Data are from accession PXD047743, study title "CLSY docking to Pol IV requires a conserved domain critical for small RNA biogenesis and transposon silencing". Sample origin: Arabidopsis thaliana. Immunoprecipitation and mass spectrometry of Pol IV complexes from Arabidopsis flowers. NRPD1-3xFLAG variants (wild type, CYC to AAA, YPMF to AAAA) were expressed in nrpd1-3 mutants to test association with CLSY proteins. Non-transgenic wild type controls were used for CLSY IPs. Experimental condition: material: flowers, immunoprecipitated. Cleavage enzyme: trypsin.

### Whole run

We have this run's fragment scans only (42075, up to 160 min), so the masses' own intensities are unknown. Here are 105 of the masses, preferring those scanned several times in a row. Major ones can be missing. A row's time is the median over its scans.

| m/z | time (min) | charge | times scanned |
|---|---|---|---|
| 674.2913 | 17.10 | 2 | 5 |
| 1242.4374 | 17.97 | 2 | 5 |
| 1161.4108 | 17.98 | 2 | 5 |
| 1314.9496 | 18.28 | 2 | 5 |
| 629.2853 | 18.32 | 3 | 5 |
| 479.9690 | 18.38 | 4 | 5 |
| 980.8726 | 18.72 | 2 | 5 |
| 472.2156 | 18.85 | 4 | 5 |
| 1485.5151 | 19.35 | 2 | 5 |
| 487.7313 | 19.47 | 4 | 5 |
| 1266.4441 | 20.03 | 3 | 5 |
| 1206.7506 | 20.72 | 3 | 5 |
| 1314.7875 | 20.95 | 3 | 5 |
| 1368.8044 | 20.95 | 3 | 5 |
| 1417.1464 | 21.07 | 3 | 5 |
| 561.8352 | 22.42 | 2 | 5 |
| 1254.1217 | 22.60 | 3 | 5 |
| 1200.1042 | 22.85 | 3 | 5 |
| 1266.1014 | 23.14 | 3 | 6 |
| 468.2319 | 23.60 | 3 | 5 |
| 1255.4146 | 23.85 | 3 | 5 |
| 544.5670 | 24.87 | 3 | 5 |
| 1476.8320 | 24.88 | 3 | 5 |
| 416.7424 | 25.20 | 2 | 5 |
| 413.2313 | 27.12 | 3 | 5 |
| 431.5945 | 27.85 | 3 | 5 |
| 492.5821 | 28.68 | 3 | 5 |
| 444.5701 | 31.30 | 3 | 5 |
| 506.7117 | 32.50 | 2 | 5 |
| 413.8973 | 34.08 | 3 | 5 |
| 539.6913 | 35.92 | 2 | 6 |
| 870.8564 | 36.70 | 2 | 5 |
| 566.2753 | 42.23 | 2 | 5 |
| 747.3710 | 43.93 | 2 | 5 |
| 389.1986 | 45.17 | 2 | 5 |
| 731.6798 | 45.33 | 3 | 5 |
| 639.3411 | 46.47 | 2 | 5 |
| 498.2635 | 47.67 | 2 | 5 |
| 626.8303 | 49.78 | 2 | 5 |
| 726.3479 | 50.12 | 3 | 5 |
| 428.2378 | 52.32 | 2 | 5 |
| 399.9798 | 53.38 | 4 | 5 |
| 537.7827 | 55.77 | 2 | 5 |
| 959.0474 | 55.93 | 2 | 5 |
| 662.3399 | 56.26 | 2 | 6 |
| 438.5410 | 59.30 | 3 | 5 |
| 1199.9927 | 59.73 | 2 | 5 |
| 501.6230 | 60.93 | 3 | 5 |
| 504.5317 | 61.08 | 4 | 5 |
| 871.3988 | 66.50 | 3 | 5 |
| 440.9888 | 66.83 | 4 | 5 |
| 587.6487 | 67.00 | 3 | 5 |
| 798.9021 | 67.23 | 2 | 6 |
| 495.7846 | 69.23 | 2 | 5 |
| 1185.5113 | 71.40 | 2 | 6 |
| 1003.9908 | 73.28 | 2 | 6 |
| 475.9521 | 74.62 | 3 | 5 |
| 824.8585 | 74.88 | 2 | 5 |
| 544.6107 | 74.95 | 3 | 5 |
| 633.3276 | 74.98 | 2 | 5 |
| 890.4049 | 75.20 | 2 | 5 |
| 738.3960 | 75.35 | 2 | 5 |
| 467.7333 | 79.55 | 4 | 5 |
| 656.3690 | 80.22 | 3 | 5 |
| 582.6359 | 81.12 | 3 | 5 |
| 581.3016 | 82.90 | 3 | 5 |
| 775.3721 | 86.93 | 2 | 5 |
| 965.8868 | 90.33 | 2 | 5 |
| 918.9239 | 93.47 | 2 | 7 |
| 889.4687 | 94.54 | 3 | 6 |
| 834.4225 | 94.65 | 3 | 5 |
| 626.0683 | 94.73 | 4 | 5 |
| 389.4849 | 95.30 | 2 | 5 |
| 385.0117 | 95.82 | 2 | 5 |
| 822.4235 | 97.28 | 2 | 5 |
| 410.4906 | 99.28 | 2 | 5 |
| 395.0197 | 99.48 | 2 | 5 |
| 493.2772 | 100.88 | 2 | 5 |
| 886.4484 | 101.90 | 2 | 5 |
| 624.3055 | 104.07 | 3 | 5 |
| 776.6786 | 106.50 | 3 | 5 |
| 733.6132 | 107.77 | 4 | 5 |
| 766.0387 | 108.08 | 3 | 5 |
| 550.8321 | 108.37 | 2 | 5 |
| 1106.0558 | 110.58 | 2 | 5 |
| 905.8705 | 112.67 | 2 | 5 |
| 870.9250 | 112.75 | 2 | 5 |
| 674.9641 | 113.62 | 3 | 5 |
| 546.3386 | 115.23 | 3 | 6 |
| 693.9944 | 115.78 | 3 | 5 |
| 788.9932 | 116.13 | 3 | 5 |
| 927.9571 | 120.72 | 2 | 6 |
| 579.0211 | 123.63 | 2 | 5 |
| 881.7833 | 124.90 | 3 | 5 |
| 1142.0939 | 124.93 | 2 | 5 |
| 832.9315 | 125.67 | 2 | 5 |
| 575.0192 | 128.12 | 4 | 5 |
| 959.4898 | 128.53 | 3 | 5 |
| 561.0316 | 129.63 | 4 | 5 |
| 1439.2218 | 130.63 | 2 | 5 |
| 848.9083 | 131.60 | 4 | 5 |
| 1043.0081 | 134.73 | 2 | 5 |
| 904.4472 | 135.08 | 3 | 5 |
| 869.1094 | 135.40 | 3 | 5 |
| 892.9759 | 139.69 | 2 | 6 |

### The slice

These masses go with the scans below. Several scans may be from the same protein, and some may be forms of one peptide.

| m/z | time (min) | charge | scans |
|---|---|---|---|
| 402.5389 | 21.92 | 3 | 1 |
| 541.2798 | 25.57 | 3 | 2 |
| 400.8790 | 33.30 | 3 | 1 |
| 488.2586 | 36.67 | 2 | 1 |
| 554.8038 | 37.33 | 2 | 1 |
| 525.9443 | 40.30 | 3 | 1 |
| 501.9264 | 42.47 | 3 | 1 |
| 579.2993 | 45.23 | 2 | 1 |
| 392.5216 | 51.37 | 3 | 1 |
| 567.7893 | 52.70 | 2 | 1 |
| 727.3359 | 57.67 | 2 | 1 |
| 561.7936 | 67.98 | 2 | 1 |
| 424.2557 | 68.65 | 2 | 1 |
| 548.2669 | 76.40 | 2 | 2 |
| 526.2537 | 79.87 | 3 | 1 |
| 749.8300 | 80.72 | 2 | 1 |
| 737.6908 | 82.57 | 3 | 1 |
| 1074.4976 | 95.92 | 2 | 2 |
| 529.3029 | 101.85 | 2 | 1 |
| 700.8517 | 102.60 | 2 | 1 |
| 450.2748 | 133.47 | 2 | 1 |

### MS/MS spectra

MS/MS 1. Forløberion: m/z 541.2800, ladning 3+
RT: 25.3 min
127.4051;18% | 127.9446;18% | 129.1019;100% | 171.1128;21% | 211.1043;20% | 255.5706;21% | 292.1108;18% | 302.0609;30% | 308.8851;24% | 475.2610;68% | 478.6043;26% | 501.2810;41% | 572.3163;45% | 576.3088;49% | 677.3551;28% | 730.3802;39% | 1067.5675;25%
Assignment: RSVSAATGTNTTATQR (prob. 90%)
From: hypothetical protein (AT9943_LOCUS18356, A0A7G2FCF7)
Fragment matches: y4 = 475.2610 | b5 = 501.2810 | b6 = 572.3163 | y5 = 576.3088 | y6 = 677.3551 | b8 = 730.3802

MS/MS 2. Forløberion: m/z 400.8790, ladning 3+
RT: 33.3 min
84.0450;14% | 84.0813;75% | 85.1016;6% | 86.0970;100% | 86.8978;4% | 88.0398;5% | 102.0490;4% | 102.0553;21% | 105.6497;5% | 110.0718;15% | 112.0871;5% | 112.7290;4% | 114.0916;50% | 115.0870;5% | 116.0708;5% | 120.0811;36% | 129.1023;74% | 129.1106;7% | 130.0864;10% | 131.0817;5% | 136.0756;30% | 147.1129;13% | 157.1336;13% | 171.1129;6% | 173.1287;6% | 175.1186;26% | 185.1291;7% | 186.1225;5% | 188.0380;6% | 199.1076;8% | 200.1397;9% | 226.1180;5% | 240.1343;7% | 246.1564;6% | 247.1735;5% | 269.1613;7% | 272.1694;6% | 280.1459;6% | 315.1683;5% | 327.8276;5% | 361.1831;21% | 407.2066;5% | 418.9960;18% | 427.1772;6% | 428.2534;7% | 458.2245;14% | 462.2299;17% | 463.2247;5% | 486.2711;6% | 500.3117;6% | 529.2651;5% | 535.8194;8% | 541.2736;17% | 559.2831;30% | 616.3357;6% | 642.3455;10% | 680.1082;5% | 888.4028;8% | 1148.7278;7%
Assignment: LAKDVDPTGER (prob. 99%)
From: Phragmoplastin DRP1E (DRP1E, Q9FNX5)
Fragment matches: E-H2O immonium = 84.0450 | K-NH3 immonium = 84.0813 | L/I immonium = 86.0970 | D immonium = 88.0398 | E immonium = 102.0553 | R-NH3 immonium = 112.0871 | a2 = 157.1336 | y1 = 175.1186 | b2 = 185.1291 | y5++ = 280.1459 | internal-AKD = 315.1683 | y3 = 361.1831 | b4 = 428.2534 | internal-KDVD = 458.2245 | y4 = 462.2299 | y5-H2O = 541.2736 | y5 = 559.2831 | b6 = 642.3455 | y8 = 888.4028

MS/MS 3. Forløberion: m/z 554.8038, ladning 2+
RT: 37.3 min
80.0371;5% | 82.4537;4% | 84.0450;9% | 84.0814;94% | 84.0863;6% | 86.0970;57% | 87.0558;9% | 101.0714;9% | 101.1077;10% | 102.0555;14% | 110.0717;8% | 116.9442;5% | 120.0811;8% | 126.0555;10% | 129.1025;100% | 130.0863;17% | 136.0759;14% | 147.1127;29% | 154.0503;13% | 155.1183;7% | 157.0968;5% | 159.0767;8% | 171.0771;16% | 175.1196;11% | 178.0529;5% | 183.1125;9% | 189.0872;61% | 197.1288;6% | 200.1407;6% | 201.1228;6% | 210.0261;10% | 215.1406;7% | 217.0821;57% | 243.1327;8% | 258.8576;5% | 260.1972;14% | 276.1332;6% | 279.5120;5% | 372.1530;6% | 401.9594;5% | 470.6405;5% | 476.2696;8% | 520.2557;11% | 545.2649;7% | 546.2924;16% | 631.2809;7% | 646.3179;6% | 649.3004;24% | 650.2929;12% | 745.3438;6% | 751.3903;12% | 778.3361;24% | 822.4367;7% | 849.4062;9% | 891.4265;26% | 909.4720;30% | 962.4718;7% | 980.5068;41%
Assignment: KASAFQSELK (prob. 99%)
From: hypothetical protein (AT9943_LOCUS18356, A0A7G2FCF7)
Fragment matches: E-H2O immonium = 84.0450 | K-NH3 immonium = 84.0814 | L/I immonium = 86.0970 | Q immonium = 101.0714 | a1 = 101.1077 | E immonium = 102.0555 | F immonium = 120.0811 | y1-H2O = 129.1025 | y1-NH3 = 130.0863 | y1 = 147.1127 | b2-NH3 = 183.1125 | b2 = 200.1407 | y2 = 260.1972 | y4 = 476.2696 | precursor-NH3++ = 546.2924 | y6 = 751.3903 | y7 = 822.4367 | b8 = 849.4062 | y8 = 909.4720 | y9 = 980.5068
Likely also present: SELEENQMK [z=2] - b2 = 217.0821 | y4 = 520.2557 | y5 = 649.3004 | y6 = 778.3361 | y7 = 891.4265

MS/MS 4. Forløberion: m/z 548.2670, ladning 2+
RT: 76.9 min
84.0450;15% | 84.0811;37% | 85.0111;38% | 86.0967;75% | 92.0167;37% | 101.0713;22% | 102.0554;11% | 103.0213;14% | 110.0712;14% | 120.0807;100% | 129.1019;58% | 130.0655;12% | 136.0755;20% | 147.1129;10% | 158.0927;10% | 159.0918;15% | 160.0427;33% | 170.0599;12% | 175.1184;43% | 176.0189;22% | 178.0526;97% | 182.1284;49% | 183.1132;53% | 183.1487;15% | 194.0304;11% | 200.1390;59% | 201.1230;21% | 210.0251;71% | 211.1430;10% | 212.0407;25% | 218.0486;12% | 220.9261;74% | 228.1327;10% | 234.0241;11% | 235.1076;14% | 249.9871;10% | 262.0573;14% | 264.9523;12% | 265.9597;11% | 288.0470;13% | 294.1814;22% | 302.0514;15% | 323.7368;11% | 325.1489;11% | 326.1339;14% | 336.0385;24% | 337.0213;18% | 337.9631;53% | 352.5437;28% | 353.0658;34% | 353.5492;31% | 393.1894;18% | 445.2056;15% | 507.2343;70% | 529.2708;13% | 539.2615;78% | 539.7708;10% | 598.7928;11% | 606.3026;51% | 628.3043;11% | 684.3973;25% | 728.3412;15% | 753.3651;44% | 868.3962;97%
Assignment: QVDFVNSMR (prob. 99%)
From: Patched family protein (ATNPC1, F4I9G5)
Fragment matches: Q-NH3 immonium = 84.0450 | a1 = 101.0713 | F immonium = 120.0807 | y1-NH3 = 158.0927 | y1 = 175.1184 | a2 = 200.1390 | b2 = 228.1327 | b3-H2O = 325.1489 | b3-NH3 = 326.1339 | y3 = 393.1894 | y4 = 507.2343 | precursor-H2O++ = 539.2615 | y5 = 606.3026 | y6 = 753.3651 | y7 = 868.3962

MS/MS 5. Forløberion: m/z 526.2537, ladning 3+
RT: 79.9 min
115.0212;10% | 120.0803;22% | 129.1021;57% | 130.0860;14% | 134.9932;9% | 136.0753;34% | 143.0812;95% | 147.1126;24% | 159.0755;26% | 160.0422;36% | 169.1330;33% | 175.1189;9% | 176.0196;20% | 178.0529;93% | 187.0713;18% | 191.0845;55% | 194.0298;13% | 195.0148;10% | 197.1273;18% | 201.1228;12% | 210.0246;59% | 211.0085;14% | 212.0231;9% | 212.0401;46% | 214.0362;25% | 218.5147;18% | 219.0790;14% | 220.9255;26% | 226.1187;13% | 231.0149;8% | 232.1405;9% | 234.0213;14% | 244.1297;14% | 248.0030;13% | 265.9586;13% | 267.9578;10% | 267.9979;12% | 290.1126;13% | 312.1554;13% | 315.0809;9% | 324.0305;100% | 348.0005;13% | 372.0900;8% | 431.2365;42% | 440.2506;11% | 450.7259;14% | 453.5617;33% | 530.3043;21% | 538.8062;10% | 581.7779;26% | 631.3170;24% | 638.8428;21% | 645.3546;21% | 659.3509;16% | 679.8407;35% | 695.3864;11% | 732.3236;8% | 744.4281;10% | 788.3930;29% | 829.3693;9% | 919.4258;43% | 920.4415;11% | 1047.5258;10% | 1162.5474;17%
Assignment: SMPVDKMEEVAQGR (prob. 99%)
From: Serine protease SPPA, chloroplastic (SPPA, Q9C9C0)
Fragment matches: y1 = 175.1189 | a2 = 191.0845 | b2 = 219.0790 | y2 = 232.1405 | internal-PVD = 312.1554 | y4 = 431.2365 | internal-PVDK = 440.2506 | y12+++ = 453.5617 | y5 = 530.3043 | y10++ = 581.7779 | y11++ = 631.3170 | y6 = 659.3509 | y12++ = 679.8407 | y7 = 788.3930 | y8 = 919.4258 | y9 = 1047.5258 | y10 = 1162.5474

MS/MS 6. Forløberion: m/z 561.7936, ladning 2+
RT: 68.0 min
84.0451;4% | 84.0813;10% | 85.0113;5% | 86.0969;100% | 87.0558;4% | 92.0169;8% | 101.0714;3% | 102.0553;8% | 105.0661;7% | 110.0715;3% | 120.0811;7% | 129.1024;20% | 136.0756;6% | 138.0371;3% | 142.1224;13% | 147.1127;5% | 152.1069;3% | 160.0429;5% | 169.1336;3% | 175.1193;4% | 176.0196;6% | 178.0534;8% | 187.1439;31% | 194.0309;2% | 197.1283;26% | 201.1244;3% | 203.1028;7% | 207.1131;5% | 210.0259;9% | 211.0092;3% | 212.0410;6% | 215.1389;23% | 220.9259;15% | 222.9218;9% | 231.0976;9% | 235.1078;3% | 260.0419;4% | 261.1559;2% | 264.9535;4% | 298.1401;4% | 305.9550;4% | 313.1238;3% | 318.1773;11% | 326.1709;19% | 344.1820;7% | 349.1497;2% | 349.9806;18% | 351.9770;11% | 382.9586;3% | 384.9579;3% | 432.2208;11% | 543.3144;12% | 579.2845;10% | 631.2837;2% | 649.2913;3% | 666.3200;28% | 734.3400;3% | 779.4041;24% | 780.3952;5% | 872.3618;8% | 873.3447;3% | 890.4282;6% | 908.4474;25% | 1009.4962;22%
Assignment: ITEISFNGNK (prob. 99%)
From: hypothetical protein (AT9943_LOCUS18356, A0A7G2FCF7)
Fragment matches: E-H2O immonium = 84.0451 | K-NH3 immonium = 84.0813 | L/I immonium = 86.0969 | N immonium = 87.0558 | E immonium = 102.0553 | F immonium = 120.0811 | y1-H2O = 129.1024 | y1 = 147.1127 | a2 = 187.1439 | b2-H2O = 197.1283 | internal-IS = 201.1244 | internal-TE-CO = 203.1028 | internal-SF-CO = 207.1131 | b2 = 215.1389 | internal-TE = 231.0976 | internal-SF = 235.1078 | y2 = 261.1559 | y3 = 318.1773 | b3-H2O = 326.1709 | b3 = 344.1820 | internal-SFN = 349.1497 | y4 = 432.2208 | y5 = 579.2845 | y6-NH3 = 649.2913 | y6 = 666.3200 | y7 = 779.4041 | y8 = 908.4474 | y9 = 1009.4962

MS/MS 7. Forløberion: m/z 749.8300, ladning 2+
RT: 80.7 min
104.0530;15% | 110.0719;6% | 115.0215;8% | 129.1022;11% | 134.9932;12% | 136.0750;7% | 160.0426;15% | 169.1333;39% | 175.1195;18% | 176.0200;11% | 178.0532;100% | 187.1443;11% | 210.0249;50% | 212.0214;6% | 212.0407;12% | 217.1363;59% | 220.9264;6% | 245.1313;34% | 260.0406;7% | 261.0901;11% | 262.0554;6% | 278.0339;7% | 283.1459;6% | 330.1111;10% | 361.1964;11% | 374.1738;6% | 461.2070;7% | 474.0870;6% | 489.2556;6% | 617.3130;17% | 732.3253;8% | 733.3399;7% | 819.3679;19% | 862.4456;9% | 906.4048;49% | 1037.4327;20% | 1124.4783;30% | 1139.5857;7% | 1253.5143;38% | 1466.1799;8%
Assignment: IMESMSSDQQWR via the M+1 peak (prob. 99%)
From: Receptor like protein 29 (RLP29, Q9SJH6)
Fragment matches: M immonium = 104.0530 | y1 = 175.1195 | a2 = 217.1363 | b2 = 245.1313 | internal-ME = 261.0901 | y2 = 361.1964 | b3 = 374.1738 | b4 = 461.2070 | y3 = 489.2556 | y4 = 617.3130 | y6 = 819.3679 | y7 = 906.4048 | y8 = 1037.4327 | y9 = 1124.4783 | y10 = 1253.5143

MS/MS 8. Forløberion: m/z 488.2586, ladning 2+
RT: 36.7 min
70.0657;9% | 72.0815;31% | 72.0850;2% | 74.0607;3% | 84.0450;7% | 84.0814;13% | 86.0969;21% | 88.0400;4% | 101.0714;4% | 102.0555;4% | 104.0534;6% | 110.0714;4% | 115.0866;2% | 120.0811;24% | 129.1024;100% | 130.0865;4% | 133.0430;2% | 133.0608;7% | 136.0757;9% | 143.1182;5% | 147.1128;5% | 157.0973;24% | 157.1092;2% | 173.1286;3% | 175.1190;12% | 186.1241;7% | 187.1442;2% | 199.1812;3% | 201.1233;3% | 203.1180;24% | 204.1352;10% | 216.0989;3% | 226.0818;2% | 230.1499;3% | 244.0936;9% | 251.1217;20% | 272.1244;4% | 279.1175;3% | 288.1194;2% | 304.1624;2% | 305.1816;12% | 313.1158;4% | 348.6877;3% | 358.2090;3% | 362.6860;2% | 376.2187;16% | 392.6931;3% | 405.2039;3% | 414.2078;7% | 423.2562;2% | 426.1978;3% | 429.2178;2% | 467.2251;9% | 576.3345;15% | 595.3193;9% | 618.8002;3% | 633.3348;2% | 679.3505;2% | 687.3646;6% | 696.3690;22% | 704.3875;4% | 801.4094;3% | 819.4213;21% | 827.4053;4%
Assignment: GVDQSIATGK (prob. 99%)
From: Putative ion channel POLLUX-like 1 (At5g02940, Q8VZM7)
Fragment matches: V immonium = 72.0815 | T immonium = 74.0607 | Q-NH3 immonium = 84.0450 | K-NH3 immonium = 84.0814 | L/I immonium = 86.0969 | D immonium = 88.0400 | Q immonium = 101.0714 | a2 = 129.1024 | y1-NH3 = 130.0865 | y1 = 147.1128 | b2 = 157.0973 | internal-SI-CO = 173.1286 | y2-H2O = 186.1241 | internal-SI = 201.1233 | y2 = 204.1352 | internal-QS = 216.0989 | internal-DQ = 244.0936 | b3 = 272.1244 | y3 = 305.1816 | y4-H2O = 358.2090 | y4 = 376.2187 | y6 = 576.3345 | y7-NH3 = 687.3646 | y7 = 704.3875 | y8-H2O = 801.4094 | y8 = 819.4213
Likely also present: FMTKYER [z=2] - y1 = 175.1190 | b2 = 279.1175 | y2 = 304.1624 | y3 = 467.2251 | y4 = 595.3193 | y5 = 696.3690 | y6 = 827.4053

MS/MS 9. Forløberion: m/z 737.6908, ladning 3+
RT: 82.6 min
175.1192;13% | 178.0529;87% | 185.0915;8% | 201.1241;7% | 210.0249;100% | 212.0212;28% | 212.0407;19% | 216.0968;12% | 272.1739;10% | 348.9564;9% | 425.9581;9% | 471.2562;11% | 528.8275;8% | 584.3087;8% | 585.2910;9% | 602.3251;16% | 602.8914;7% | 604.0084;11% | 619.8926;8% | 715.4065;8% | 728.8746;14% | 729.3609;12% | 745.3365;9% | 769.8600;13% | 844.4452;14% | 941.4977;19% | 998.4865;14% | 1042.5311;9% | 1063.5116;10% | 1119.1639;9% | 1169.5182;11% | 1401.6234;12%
Assignment: TNSVSAIHEDDTPELQEVAR (prob. 90%)
From: Hexokinase-3 (HXK3, Q9LPS1)
Fragment matches: y1 = 175.1192 | b2 = 216.0968 | y8++ = 471.2562 | y5-H2O = 584.3087 | y5-NH3 = 585.2910 | y5 = 602.3251 | y6 = 715.4065 | y13++ = 769.8600 | y7 = 844.4452 | y8 = 941.4977 | y18++ = 998.4865 | b11 = 1169.5182 | y12 = 1401.6234

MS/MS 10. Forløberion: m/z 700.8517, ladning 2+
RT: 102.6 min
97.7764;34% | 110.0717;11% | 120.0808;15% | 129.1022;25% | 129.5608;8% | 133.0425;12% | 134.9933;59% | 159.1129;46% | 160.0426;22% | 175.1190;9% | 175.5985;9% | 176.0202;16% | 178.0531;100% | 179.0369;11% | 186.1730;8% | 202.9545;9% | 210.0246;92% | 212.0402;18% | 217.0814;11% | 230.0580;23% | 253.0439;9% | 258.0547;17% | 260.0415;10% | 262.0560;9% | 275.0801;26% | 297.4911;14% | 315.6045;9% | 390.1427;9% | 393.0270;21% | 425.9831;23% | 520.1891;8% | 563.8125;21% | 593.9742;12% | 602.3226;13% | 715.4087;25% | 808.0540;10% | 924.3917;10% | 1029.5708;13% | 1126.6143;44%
Assignment: C[Carbamidomethyl]NPNSLLNEIAR (prob. 90%)
From: Patched family protein (ATNPC1, F4I9G5)
Fragment matches: a1 = 133.0425 | y1 = 175.1190 | b2-NH3 = 258.0547 | b2 = 275.0801 | y10++ = 563.8125 | y5 = 602.3226 | y6 = 715.4087 | y9 = 1029.5708 | y10 = 1126.6143

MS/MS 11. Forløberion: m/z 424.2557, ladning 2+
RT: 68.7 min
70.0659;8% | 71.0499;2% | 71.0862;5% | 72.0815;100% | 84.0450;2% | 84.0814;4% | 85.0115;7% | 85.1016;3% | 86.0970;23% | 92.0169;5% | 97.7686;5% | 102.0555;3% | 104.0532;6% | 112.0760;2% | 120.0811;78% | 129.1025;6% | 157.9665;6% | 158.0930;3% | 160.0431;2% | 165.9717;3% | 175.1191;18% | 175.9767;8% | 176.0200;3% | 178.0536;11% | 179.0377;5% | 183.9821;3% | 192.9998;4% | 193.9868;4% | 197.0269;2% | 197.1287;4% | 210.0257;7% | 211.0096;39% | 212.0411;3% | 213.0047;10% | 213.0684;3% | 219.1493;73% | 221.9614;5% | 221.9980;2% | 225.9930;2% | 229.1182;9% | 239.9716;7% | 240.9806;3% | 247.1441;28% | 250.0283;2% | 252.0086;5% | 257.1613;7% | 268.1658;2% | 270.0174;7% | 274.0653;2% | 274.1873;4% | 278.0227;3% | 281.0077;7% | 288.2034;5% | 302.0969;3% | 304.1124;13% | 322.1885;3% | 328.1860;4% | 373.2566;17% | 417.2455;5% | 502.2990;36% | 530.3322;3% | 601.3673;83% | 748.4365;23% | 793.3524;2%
Assignment: VFVEVVR (prob. 99%)
From: AIG2-like protein B (AIG2LB, Q9FIX1)
Fragment matches: V immonium = 72.0815 | E-H2O immonium = 84.0450 | E immonium = 102.0555 | F immonium = 120.0811 | y1-NH3 = 158.0930 | y1 = 175.1191 | a2 = 219.1493 | internal-VE = 229.1182 | b2 = 247.1441 | y2-NH3 = 257.1613 | y2 = 274.1873 | internal-VEV = 328.1860 | y3 = 373.2566 | y4 = 502.2990 | y5 = 601.3673 | y6 = 748.4365

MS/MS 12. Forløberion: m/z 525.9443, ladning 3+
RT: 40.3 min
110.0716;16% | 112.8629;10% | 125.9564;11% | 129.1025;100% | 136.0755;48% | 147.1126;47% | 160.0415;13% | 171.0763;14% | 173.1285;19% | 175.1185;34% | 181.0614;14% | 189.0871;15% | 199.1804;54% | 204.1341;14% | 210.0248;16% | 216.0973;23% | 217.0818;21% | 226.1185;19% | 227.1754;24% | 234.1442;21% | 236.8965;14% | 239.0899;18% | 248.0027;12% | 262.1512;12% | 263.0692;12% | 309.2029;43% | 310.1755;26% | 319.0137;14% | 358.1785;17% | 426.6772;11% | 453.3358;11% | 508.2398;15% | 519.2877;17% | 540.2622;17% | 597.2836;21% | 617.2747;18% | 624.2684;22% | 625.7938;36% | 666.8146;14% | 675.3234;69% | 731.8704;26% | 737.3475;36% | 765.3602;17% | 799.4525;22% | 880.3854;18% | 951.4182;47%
Assignment: ILVGNKADMDESKR (prob. 99%)
From: Ras-related protein RABE1c (RABE1C, P28186) (or a close relative)
Fragment matches: y1 = 175.1185 | a2 = 199.1804 | b2 = 227.1754 | y4 = 519.2877 | y9++ = 540.2622 | y10++ = 597.2836 | y11-NH3++ = 617.2747 | y11++ = 625.7938 | y12-NH3++ = 666.8146 | y12++ = 675.3234 | y13++ = 731.8704 | y6 = 765.3602 | y7 = 880.3854 | y8 = 951.4182

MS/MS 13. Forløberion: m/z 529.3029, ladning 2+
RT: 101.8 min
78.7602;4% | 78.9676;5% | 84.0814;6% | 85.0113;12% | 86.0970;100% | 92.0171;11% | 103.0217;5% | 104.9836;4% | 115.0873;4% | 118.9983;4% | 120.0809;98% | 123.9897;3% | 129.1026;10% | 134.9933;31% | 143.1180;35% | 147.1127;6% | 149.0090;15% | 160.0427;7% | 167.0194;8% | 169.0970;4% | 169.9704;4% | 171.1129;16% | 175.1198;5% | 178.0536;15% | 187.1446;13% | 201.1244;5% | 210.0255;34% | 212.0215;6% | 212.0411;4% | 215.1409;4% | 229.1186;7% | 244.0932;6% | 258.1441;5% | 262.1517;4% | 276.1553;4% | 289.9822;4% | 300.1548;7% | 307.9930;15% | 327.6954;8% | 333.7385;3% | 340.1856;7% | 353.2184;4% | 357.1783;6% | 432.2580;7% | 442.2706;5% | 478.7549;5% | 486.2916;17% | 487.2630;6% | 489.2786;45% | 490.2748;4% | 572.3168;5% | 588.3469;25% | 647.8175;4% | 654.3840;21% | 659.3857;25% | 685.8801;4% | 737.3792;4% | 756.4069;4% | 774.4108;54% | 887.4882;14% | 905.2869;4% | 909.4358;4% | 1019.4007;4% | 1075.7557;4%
Assignment: GLIDAVGGLSR (prob. 99%)
From: Serine protease SPPA, chloroplastic (SPPA, Q9C9C0)
Fragment matches: L/I immonium = 86.0970 | a2 = 143.1180 | b2 = 171.1129 | y1 = 175.1198 | internal-LS = 201.1244 | internal-ID = 229.1186 | internal-GLS = 258.1441 | y2 = 262.1517 | internal-IDA = 300.1548 | y4 = 432.2580 | y5 = 489.2786 | y6 = 588.3469 | y7 = 659.3857 | y8-H2O = 756.4069 | y8 = 774.4108 | y9 = 887.4882

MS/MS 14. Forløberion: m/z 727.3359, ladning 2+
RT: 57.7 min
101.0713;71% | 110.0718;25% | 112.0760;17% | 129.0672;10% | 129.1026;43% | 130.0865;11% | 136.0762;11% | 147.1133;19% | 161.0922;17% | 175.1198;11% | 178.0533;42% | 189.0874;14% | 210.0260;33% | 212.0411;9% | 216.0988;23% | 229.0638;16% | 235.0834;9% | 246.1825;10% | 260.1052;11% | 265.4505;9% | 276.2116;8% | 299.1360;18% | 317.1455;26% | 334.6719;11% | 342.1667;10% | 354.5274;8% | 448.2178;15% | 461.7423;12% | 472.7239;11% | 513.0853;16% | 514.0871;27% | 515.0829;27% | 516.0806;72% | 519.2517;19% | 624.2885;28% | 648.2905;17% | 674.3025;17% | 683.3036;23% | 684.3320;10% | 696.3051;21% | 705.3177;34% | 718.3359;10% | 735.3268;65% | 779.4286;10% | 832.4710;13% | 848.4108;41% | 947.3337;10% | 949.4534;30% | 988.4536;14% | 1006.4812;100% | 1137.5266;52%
Assignment: TSQMGTLSEASGER (prob. 99%)
From: Patched family protein (ATNPC1, F4I9G5)
Fragment matches: Q immonium = 101.0713 | a2 = 161.0922 | y1 = 175.1198 | b2 = 189.0874 | internal-SQ = 216.0988 | internal-QM = 260.1052 | b3-H2O = 299.1360 | b3 = 317.1455 | y4 = 448.2178 | y5 = 519.2517 | y12-H2O++ = 624.2885 | y6 = 648.2905 | precursor-H2O++ = 718.3359 | y7 = 735.3268 | y8 = 848.4108 | y9 = 949.4534 | b10-H2O = 988.4536 | y10 = 1006.4812 | y11 = 1137.5266

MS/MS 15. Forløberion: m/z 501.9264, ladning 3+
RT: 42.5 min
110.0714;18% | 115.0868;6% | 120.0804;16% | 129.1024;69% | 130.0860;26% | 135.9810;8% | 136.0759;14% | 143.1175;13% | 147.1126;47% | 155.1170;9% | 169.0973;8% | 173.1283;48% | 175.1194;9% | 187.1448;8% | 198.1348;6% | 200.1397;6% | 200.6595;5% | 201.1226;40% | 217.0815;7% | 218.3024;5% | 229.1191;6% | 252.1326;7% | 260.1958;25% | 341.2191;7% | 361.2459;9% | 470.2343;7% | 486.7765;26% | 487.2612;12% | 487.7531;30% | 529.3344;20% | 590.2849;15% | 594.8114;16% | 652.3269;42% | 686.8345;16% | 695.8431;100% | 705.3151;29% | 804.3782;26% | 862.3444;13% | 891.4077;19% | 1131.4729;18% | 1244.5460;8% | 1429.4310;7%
Assignment: LSDTDSRAEPATIK (prob. 99%)
From: Ras-related protein RABE1c (RABE1C, P28186)
Fragment matches: y1-H2O = 129.1024 | y1-NH3 = 130.0860 | y1 = 147.1126 | internal-PA = 169.0973 | a2 = 173.1283 | b2 = 201.1226 | internal-DT = 217.0815 | y2 = 260.1958 | y3 = 361.2459 | y9++ = 486.7765 | y5 = 529.3344 | y11++ = 594.8114 | y12++ = 652.3269 | y13-H2O++ = 686.8345 | y13++ = 695.8431

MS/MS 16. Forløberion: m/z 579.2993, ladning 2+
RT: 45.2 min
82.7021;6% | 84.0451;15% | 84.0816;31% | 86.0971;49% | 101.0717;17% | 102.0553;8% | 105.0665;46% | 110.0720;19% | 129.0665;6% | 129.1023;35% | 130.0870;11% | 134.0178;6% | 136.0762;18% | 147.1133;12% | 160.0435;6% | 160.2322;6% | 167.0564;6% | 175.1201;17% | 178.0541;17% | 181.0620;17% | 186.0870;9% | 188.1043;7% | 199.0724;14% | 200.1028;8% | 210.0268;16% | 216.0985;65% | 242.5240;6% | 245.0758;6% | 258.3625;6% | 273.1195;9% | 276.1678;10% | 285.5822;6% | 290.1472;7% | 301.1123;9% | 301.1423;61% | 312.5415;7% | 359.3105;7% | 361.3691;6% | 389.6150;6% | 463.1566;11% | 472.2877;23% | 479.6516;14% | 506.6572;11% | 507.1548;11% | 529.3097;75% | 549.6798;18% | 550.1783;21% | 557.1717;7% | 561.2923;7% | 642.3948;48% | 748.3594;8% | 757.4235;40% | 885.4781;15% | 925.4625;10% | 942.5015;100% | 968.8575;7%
Assignment: SQGQDLGPVTR (prob. 99%)
From: hypothetical protein (AT9943_LOCUS18356, A0A7G2FCF7)
Fragment matches: Q-NH3 immonium = 84.0451 | L/I immonium = 86.0971 | Q immonium = 101.0717 | y1 = 175.1201 | internal-QG = 186.0870 | a2 = 188.1043 | b2-NH3 = 199.0724 | b2 = 216.0985 | b3 = 273.1195 | y2 = 276.1678 | internal-GQD = 301.1123 | y4 = 472.2877 | y5 = 529.3097 | y6 = 642.3948 | y7 = 757.4235 | y8 = 885.4781 | y9 = 942.5015

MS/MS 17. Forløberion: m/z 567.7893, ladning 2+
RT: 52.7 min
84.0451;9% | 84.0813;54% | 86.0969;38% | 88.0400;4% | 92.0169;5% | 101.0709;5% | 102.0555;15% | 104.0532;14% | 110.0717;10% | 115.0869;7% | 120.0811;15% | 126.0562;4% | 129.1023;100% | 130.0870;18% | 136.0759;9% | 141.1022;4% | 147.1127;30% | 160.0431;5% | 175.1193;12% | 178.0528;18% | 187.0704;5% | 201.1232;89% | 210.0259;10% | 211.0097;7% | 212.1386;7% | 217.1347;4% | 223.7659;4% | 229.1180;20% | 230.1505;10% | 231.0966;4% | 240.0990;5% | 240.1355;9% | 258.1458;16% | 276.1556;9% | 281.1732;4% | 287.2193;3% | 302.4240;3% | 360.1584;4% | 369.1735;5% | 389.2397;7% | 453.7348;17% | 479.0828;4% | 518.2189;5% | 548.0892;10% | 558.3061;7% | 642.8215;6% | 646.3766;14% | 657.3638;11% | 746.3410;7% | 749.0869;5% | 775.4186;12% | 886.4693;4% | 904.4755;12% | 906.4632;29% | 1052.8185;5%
Assignment: DIMEKEIEK (prob. 99%)
From: hypothetical protein (AT9943_LOCUS18356, A0A7G2FCF7)
Fragment matches: E-H2O immonium = 84.0451 | K-NH3 immonium = 84.0813 | L/I immonium = 86.0969 | a1 = 88.0400 | E immonium = 102.0555 | M immonium = 104.0532 | y1-H2O = 129.1023 | y1-NH3 = 130.0870 | y1 = 147.1127 | a2 = 201.1232 | b2 = 229.1180 | y2-H2O = 258.1458 | y2 = 276.1556 | b3 = 360.1584 | y3 = 389.2397 | y7++ = 453.7348 | y5 = 646.3766 | b6 = 746.3410 | y6 = 775.4186 | y7 = 906.4632

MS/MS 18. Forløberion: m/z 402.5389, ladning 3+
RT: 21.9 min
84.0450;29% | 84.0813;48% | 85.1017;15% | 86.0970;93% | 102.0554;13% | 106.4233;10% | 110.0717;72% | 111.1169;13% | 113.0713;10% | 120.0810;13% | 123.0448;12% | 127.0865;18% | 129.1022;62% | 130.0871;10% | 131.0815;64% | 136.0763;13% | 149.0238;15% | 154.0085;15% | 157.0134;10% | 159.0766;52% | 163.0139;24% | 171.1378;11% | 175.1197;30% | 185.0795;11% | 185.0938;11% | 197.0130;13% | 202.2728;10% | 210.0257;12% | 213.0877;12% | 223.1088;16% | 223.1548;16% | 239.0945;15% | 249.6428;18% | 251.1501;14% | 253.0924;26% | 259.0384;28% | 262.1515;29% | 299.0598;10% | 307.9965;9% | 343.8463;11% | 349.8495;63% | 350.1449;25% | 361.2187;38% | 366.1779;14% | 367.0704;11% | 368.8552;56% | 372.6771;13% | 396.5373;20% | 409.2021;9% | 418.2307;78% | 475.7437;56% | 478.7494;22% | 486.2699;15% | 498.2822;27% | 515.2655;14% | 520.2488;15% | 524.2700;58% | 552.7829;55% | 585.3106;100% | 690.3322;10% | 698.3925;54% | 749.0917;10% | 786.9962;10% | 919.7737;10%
Assignment: TGPDHLSHVSR (prob. 99%)
From: Receptor like protein 29 (RLP29, Q9SJH6)
Fragment matches: L/I immonium = 86.0970 | H immonium = 110.0717 | a2 = 131.0815 | b2 = 159.0766 | y1 = 175.1197 | internal-PD-CO = 185.0938 | internal-PD = 213.0877 | internal-HL-CO = 223.1548 | y4++ = 249.6428 | internal-HL = 251.1501 | internal-DH = 253.0924 | y2 = 262.1515 | y9+++ = 349.8495 | internal-PDH = 350.1449 | y3 = 361.2187 | internal-DHL = 366.1779 | y10+++ = 368.8552 | precursor-H2O+++ = 396.5373 | y7++ = 418.2307 | y8++ = 475.7437 | y4 = 498.2822 | y9-H2O++ = 515.2655 | y9++ = 524.2700 | y10++ = 552.7829 | y5 = 585.3106 | y6 = 698.3925

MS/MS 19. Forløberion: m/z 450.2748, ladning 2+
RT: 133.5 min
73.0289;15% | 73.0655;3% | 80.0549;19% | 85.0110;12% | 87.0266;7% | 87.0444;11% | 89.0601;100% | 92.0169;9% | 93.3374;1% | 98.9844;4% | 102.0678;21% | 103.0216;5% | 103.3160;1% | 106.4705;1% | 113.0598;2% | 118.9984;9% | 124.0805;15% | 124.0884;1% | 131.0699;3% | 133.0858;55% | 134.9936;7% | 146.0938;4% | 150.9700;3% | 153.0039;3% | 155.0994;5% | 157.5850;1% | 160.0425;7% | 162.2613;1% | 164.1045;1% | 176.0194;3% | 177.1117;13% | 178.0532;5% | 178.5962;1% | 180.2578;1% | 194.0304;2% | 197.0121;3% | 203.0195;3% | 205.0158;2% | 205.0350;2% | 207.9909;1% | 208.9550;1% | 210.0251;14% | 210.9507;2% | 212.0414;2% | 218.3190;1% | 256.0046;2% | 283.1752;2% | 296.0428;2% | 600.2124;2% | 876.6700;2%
Assignment: unidentified

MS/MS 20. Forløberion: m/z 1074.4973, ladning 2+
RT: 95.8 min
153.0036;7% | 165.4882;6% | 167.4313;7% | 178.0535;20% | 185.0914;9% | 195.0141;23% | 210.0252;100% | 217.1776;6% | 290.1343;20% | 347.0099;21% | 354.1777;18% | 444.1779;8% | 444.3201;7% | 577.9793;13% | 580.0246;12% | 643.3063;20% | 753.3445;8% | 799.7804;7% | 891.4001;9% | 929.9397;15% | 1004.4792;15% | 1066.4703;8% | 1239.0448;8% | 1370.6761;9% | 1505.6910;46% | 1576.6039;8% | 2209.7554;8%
Assignment: GRDDFSNVLKEEDPANAPSS (prob. 90%)
From: AIG2-like protein B (AIG2LB, Q9FIX1)
Fragment matches: y3 = 290.1343 | internal-PANA = 354.1777 | b4 = 444.1779 | y7 = 643.3063 | b13++ = 753.3445 | b8 = 891.4001 | b17++ = 929.9397 | b9 = 1004.4792 | b13 = 1505.6910

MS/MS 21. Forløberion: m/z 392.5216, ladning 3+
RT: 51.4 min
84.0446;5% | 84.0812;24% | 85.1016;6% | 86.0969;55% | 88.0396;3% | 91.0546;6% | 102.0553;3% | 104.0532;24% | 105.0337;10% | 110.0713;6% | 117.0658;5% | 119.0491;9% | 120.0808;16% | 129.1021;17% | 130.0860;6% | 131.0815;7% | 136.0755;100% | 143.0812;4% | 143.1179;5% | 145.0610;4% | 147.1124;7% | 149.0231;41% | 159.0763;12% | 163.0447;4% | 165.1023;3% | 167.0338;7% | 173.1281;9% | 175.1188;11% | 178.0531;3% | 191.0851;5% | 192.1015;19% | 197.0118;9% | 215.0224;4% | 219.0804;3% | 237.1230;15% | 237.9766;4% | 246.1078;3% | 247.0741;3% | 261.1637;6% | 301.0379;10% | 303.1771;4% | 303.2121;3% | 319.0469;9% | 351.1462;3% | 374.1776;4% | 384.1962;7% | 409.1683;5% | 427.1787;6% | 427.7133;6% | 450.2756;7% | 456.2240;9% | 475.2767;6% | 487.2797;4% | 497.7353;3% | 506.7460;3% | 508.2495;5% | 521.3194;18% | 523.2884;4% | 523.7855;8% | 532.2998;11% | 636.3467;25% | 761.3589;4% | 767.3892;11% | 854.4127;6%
Assignment: YTGSMDAFRK (prob. 99%)
From: Mitochondrial carnitine/acylcarnitine carrier-like protein (BOU, Q93XM7)
Fragment matches: K-NH3 immonium = 84.0812 | D immonium = 88.0396 | M immonium = 104.0532 | internal-GS-CO = 117.0658 | F immonium = 120.0808 | y1-H2O = 129.1021 | y1-NH3 = 130.0860 | internal-TG-CO = 131.0815 | Y immonium = 136.0755 | internal-GS = 145.0610 | y1 = 147.1124 | internal-TG = 159.0763 | internal-SM-CO = 191.0851 | internal-SM = 219.0804 | a2 = 237.1230 | internal-TGS = 246.1078 | internal-MD = 247.0741 | y4++ = 261.1637 | y2 = 303.2121 | y6++ = 384.1962 | b4 = 409.1683 | y7++ = 427.7133 | y3 = 450.2756 | y8++ = 456.2240 | y9-H2O++ = 497.7353 | y9++ = 506.7460 | y4 = 521.3194 | y5 = 636.3467 | y6 = 767.3892 | y7 = 854.4127

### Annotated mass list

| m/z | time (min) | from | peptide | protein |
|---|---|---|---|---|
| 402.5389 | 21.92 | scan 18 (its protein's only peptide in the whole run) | TGPDHLSHVSR | RLP29 (rests on one peptide) |
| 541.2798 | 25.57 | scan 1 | RSVSAATGTNTTATQR | hypothetical protein (A0A7G2FCF7) |
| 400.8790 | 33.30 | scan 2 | LAKDVDPTGER | DRP1E |
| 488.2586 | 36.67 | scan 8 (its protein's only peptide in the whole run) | GVDQSIATGK | At5g02940 (rests on one peptide) |
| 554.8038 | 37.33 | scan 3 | KASAFQSELK | hypothetical protein (A0A7G2FCF7) |
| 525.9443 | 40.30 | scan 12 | ILVGNKADMDESKR | RABE1C (or a close relative) |
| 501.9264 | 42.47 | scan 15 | LSDTDSRAEPATIK | RABE1C |
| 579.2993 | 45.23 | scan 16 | SQGQDLGPVTR | hypothetical protein (A0A7G2FCF7) |
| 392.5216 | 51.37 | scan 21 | YTGSMDAFRK | BOU |
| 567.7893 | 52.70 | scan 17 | DIMEKEIEK | hypothetical protein (A0A7G2FCF7) |
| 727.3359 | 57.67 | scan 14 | TSQMGTLSEASGER | ATNPC1 |
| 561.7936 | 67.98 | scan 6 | ITEISFNGNK | hypothetical protein (A0A7G2FCF7) |
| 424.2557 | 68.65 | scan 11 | VFVEVVR | AIG2LB |
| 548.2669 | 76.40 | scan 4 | QVDFVNSMR | ATNPC1 |
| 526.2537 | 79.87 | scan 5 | SMPVDKMEEVAQGR | SPPA |
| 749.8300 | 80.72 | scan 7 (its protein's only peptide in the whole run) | IMESMSSDQQWR via the M+1 peak | RLP29 (rests on one peptide) |
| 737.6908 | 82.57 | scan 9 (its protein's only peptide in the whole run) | TNSVSAIHEDDTPELQEVAR | HXK3 (rests on one peptide) |
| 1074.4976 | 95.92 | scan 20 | GRDDFSNVLKEEDPANAPSS | AIG2LB |
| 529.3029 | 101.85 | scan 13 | GLIDAVGGLSR | SPPA |
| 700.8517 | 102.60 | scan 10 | C[Carbamidomethyl]NPNSLLNEIAR | ATNPC1 |
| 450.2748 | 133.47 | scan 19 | no label | - |

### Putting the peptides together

- Scans 1, 3, 6, 16 and 17: 5 peptides of hypothetical protein (AT9943_LOCUS18356, A0A7G2FCF7). These scans cover residues 232-241, 395-421, 529-538 and 596-604 of its 803 residues.
- Scans 4, 10 and 14: 3 peptides of Patched family protein (ATNPC1, F4I9G5). These scans cover residues 286-299, 892-903 and 1042-1050 of its 1260 residues.
- Scans 5 and 13: 2 peptides of Serine protease SPPA, chloroplastic (SPPA, Q9C9C0). These scans cover residues 550-563 and 574-584 of its 677 residues.
- Scans 7 and 18: 2 peptides of Receptor like protein 29 (RLP29, Q9SJH6). These scans cover residues 46-57 and 77-87 of its 462 residues.
- Scans 11 and 20: 2 peptides of AIG2-like protein B (AIG2LB, Q9FIX1). These scans cover residues 90-96 and 153-172 of its 172 residues.
- Scans 12 and 15: 2 peptides of Ras-related protein RABE1c (RABE1C, P28186). These scans cover residues 124-137 and 181-194 of its 216 residues. 1 of the peptides could also come from a close relative.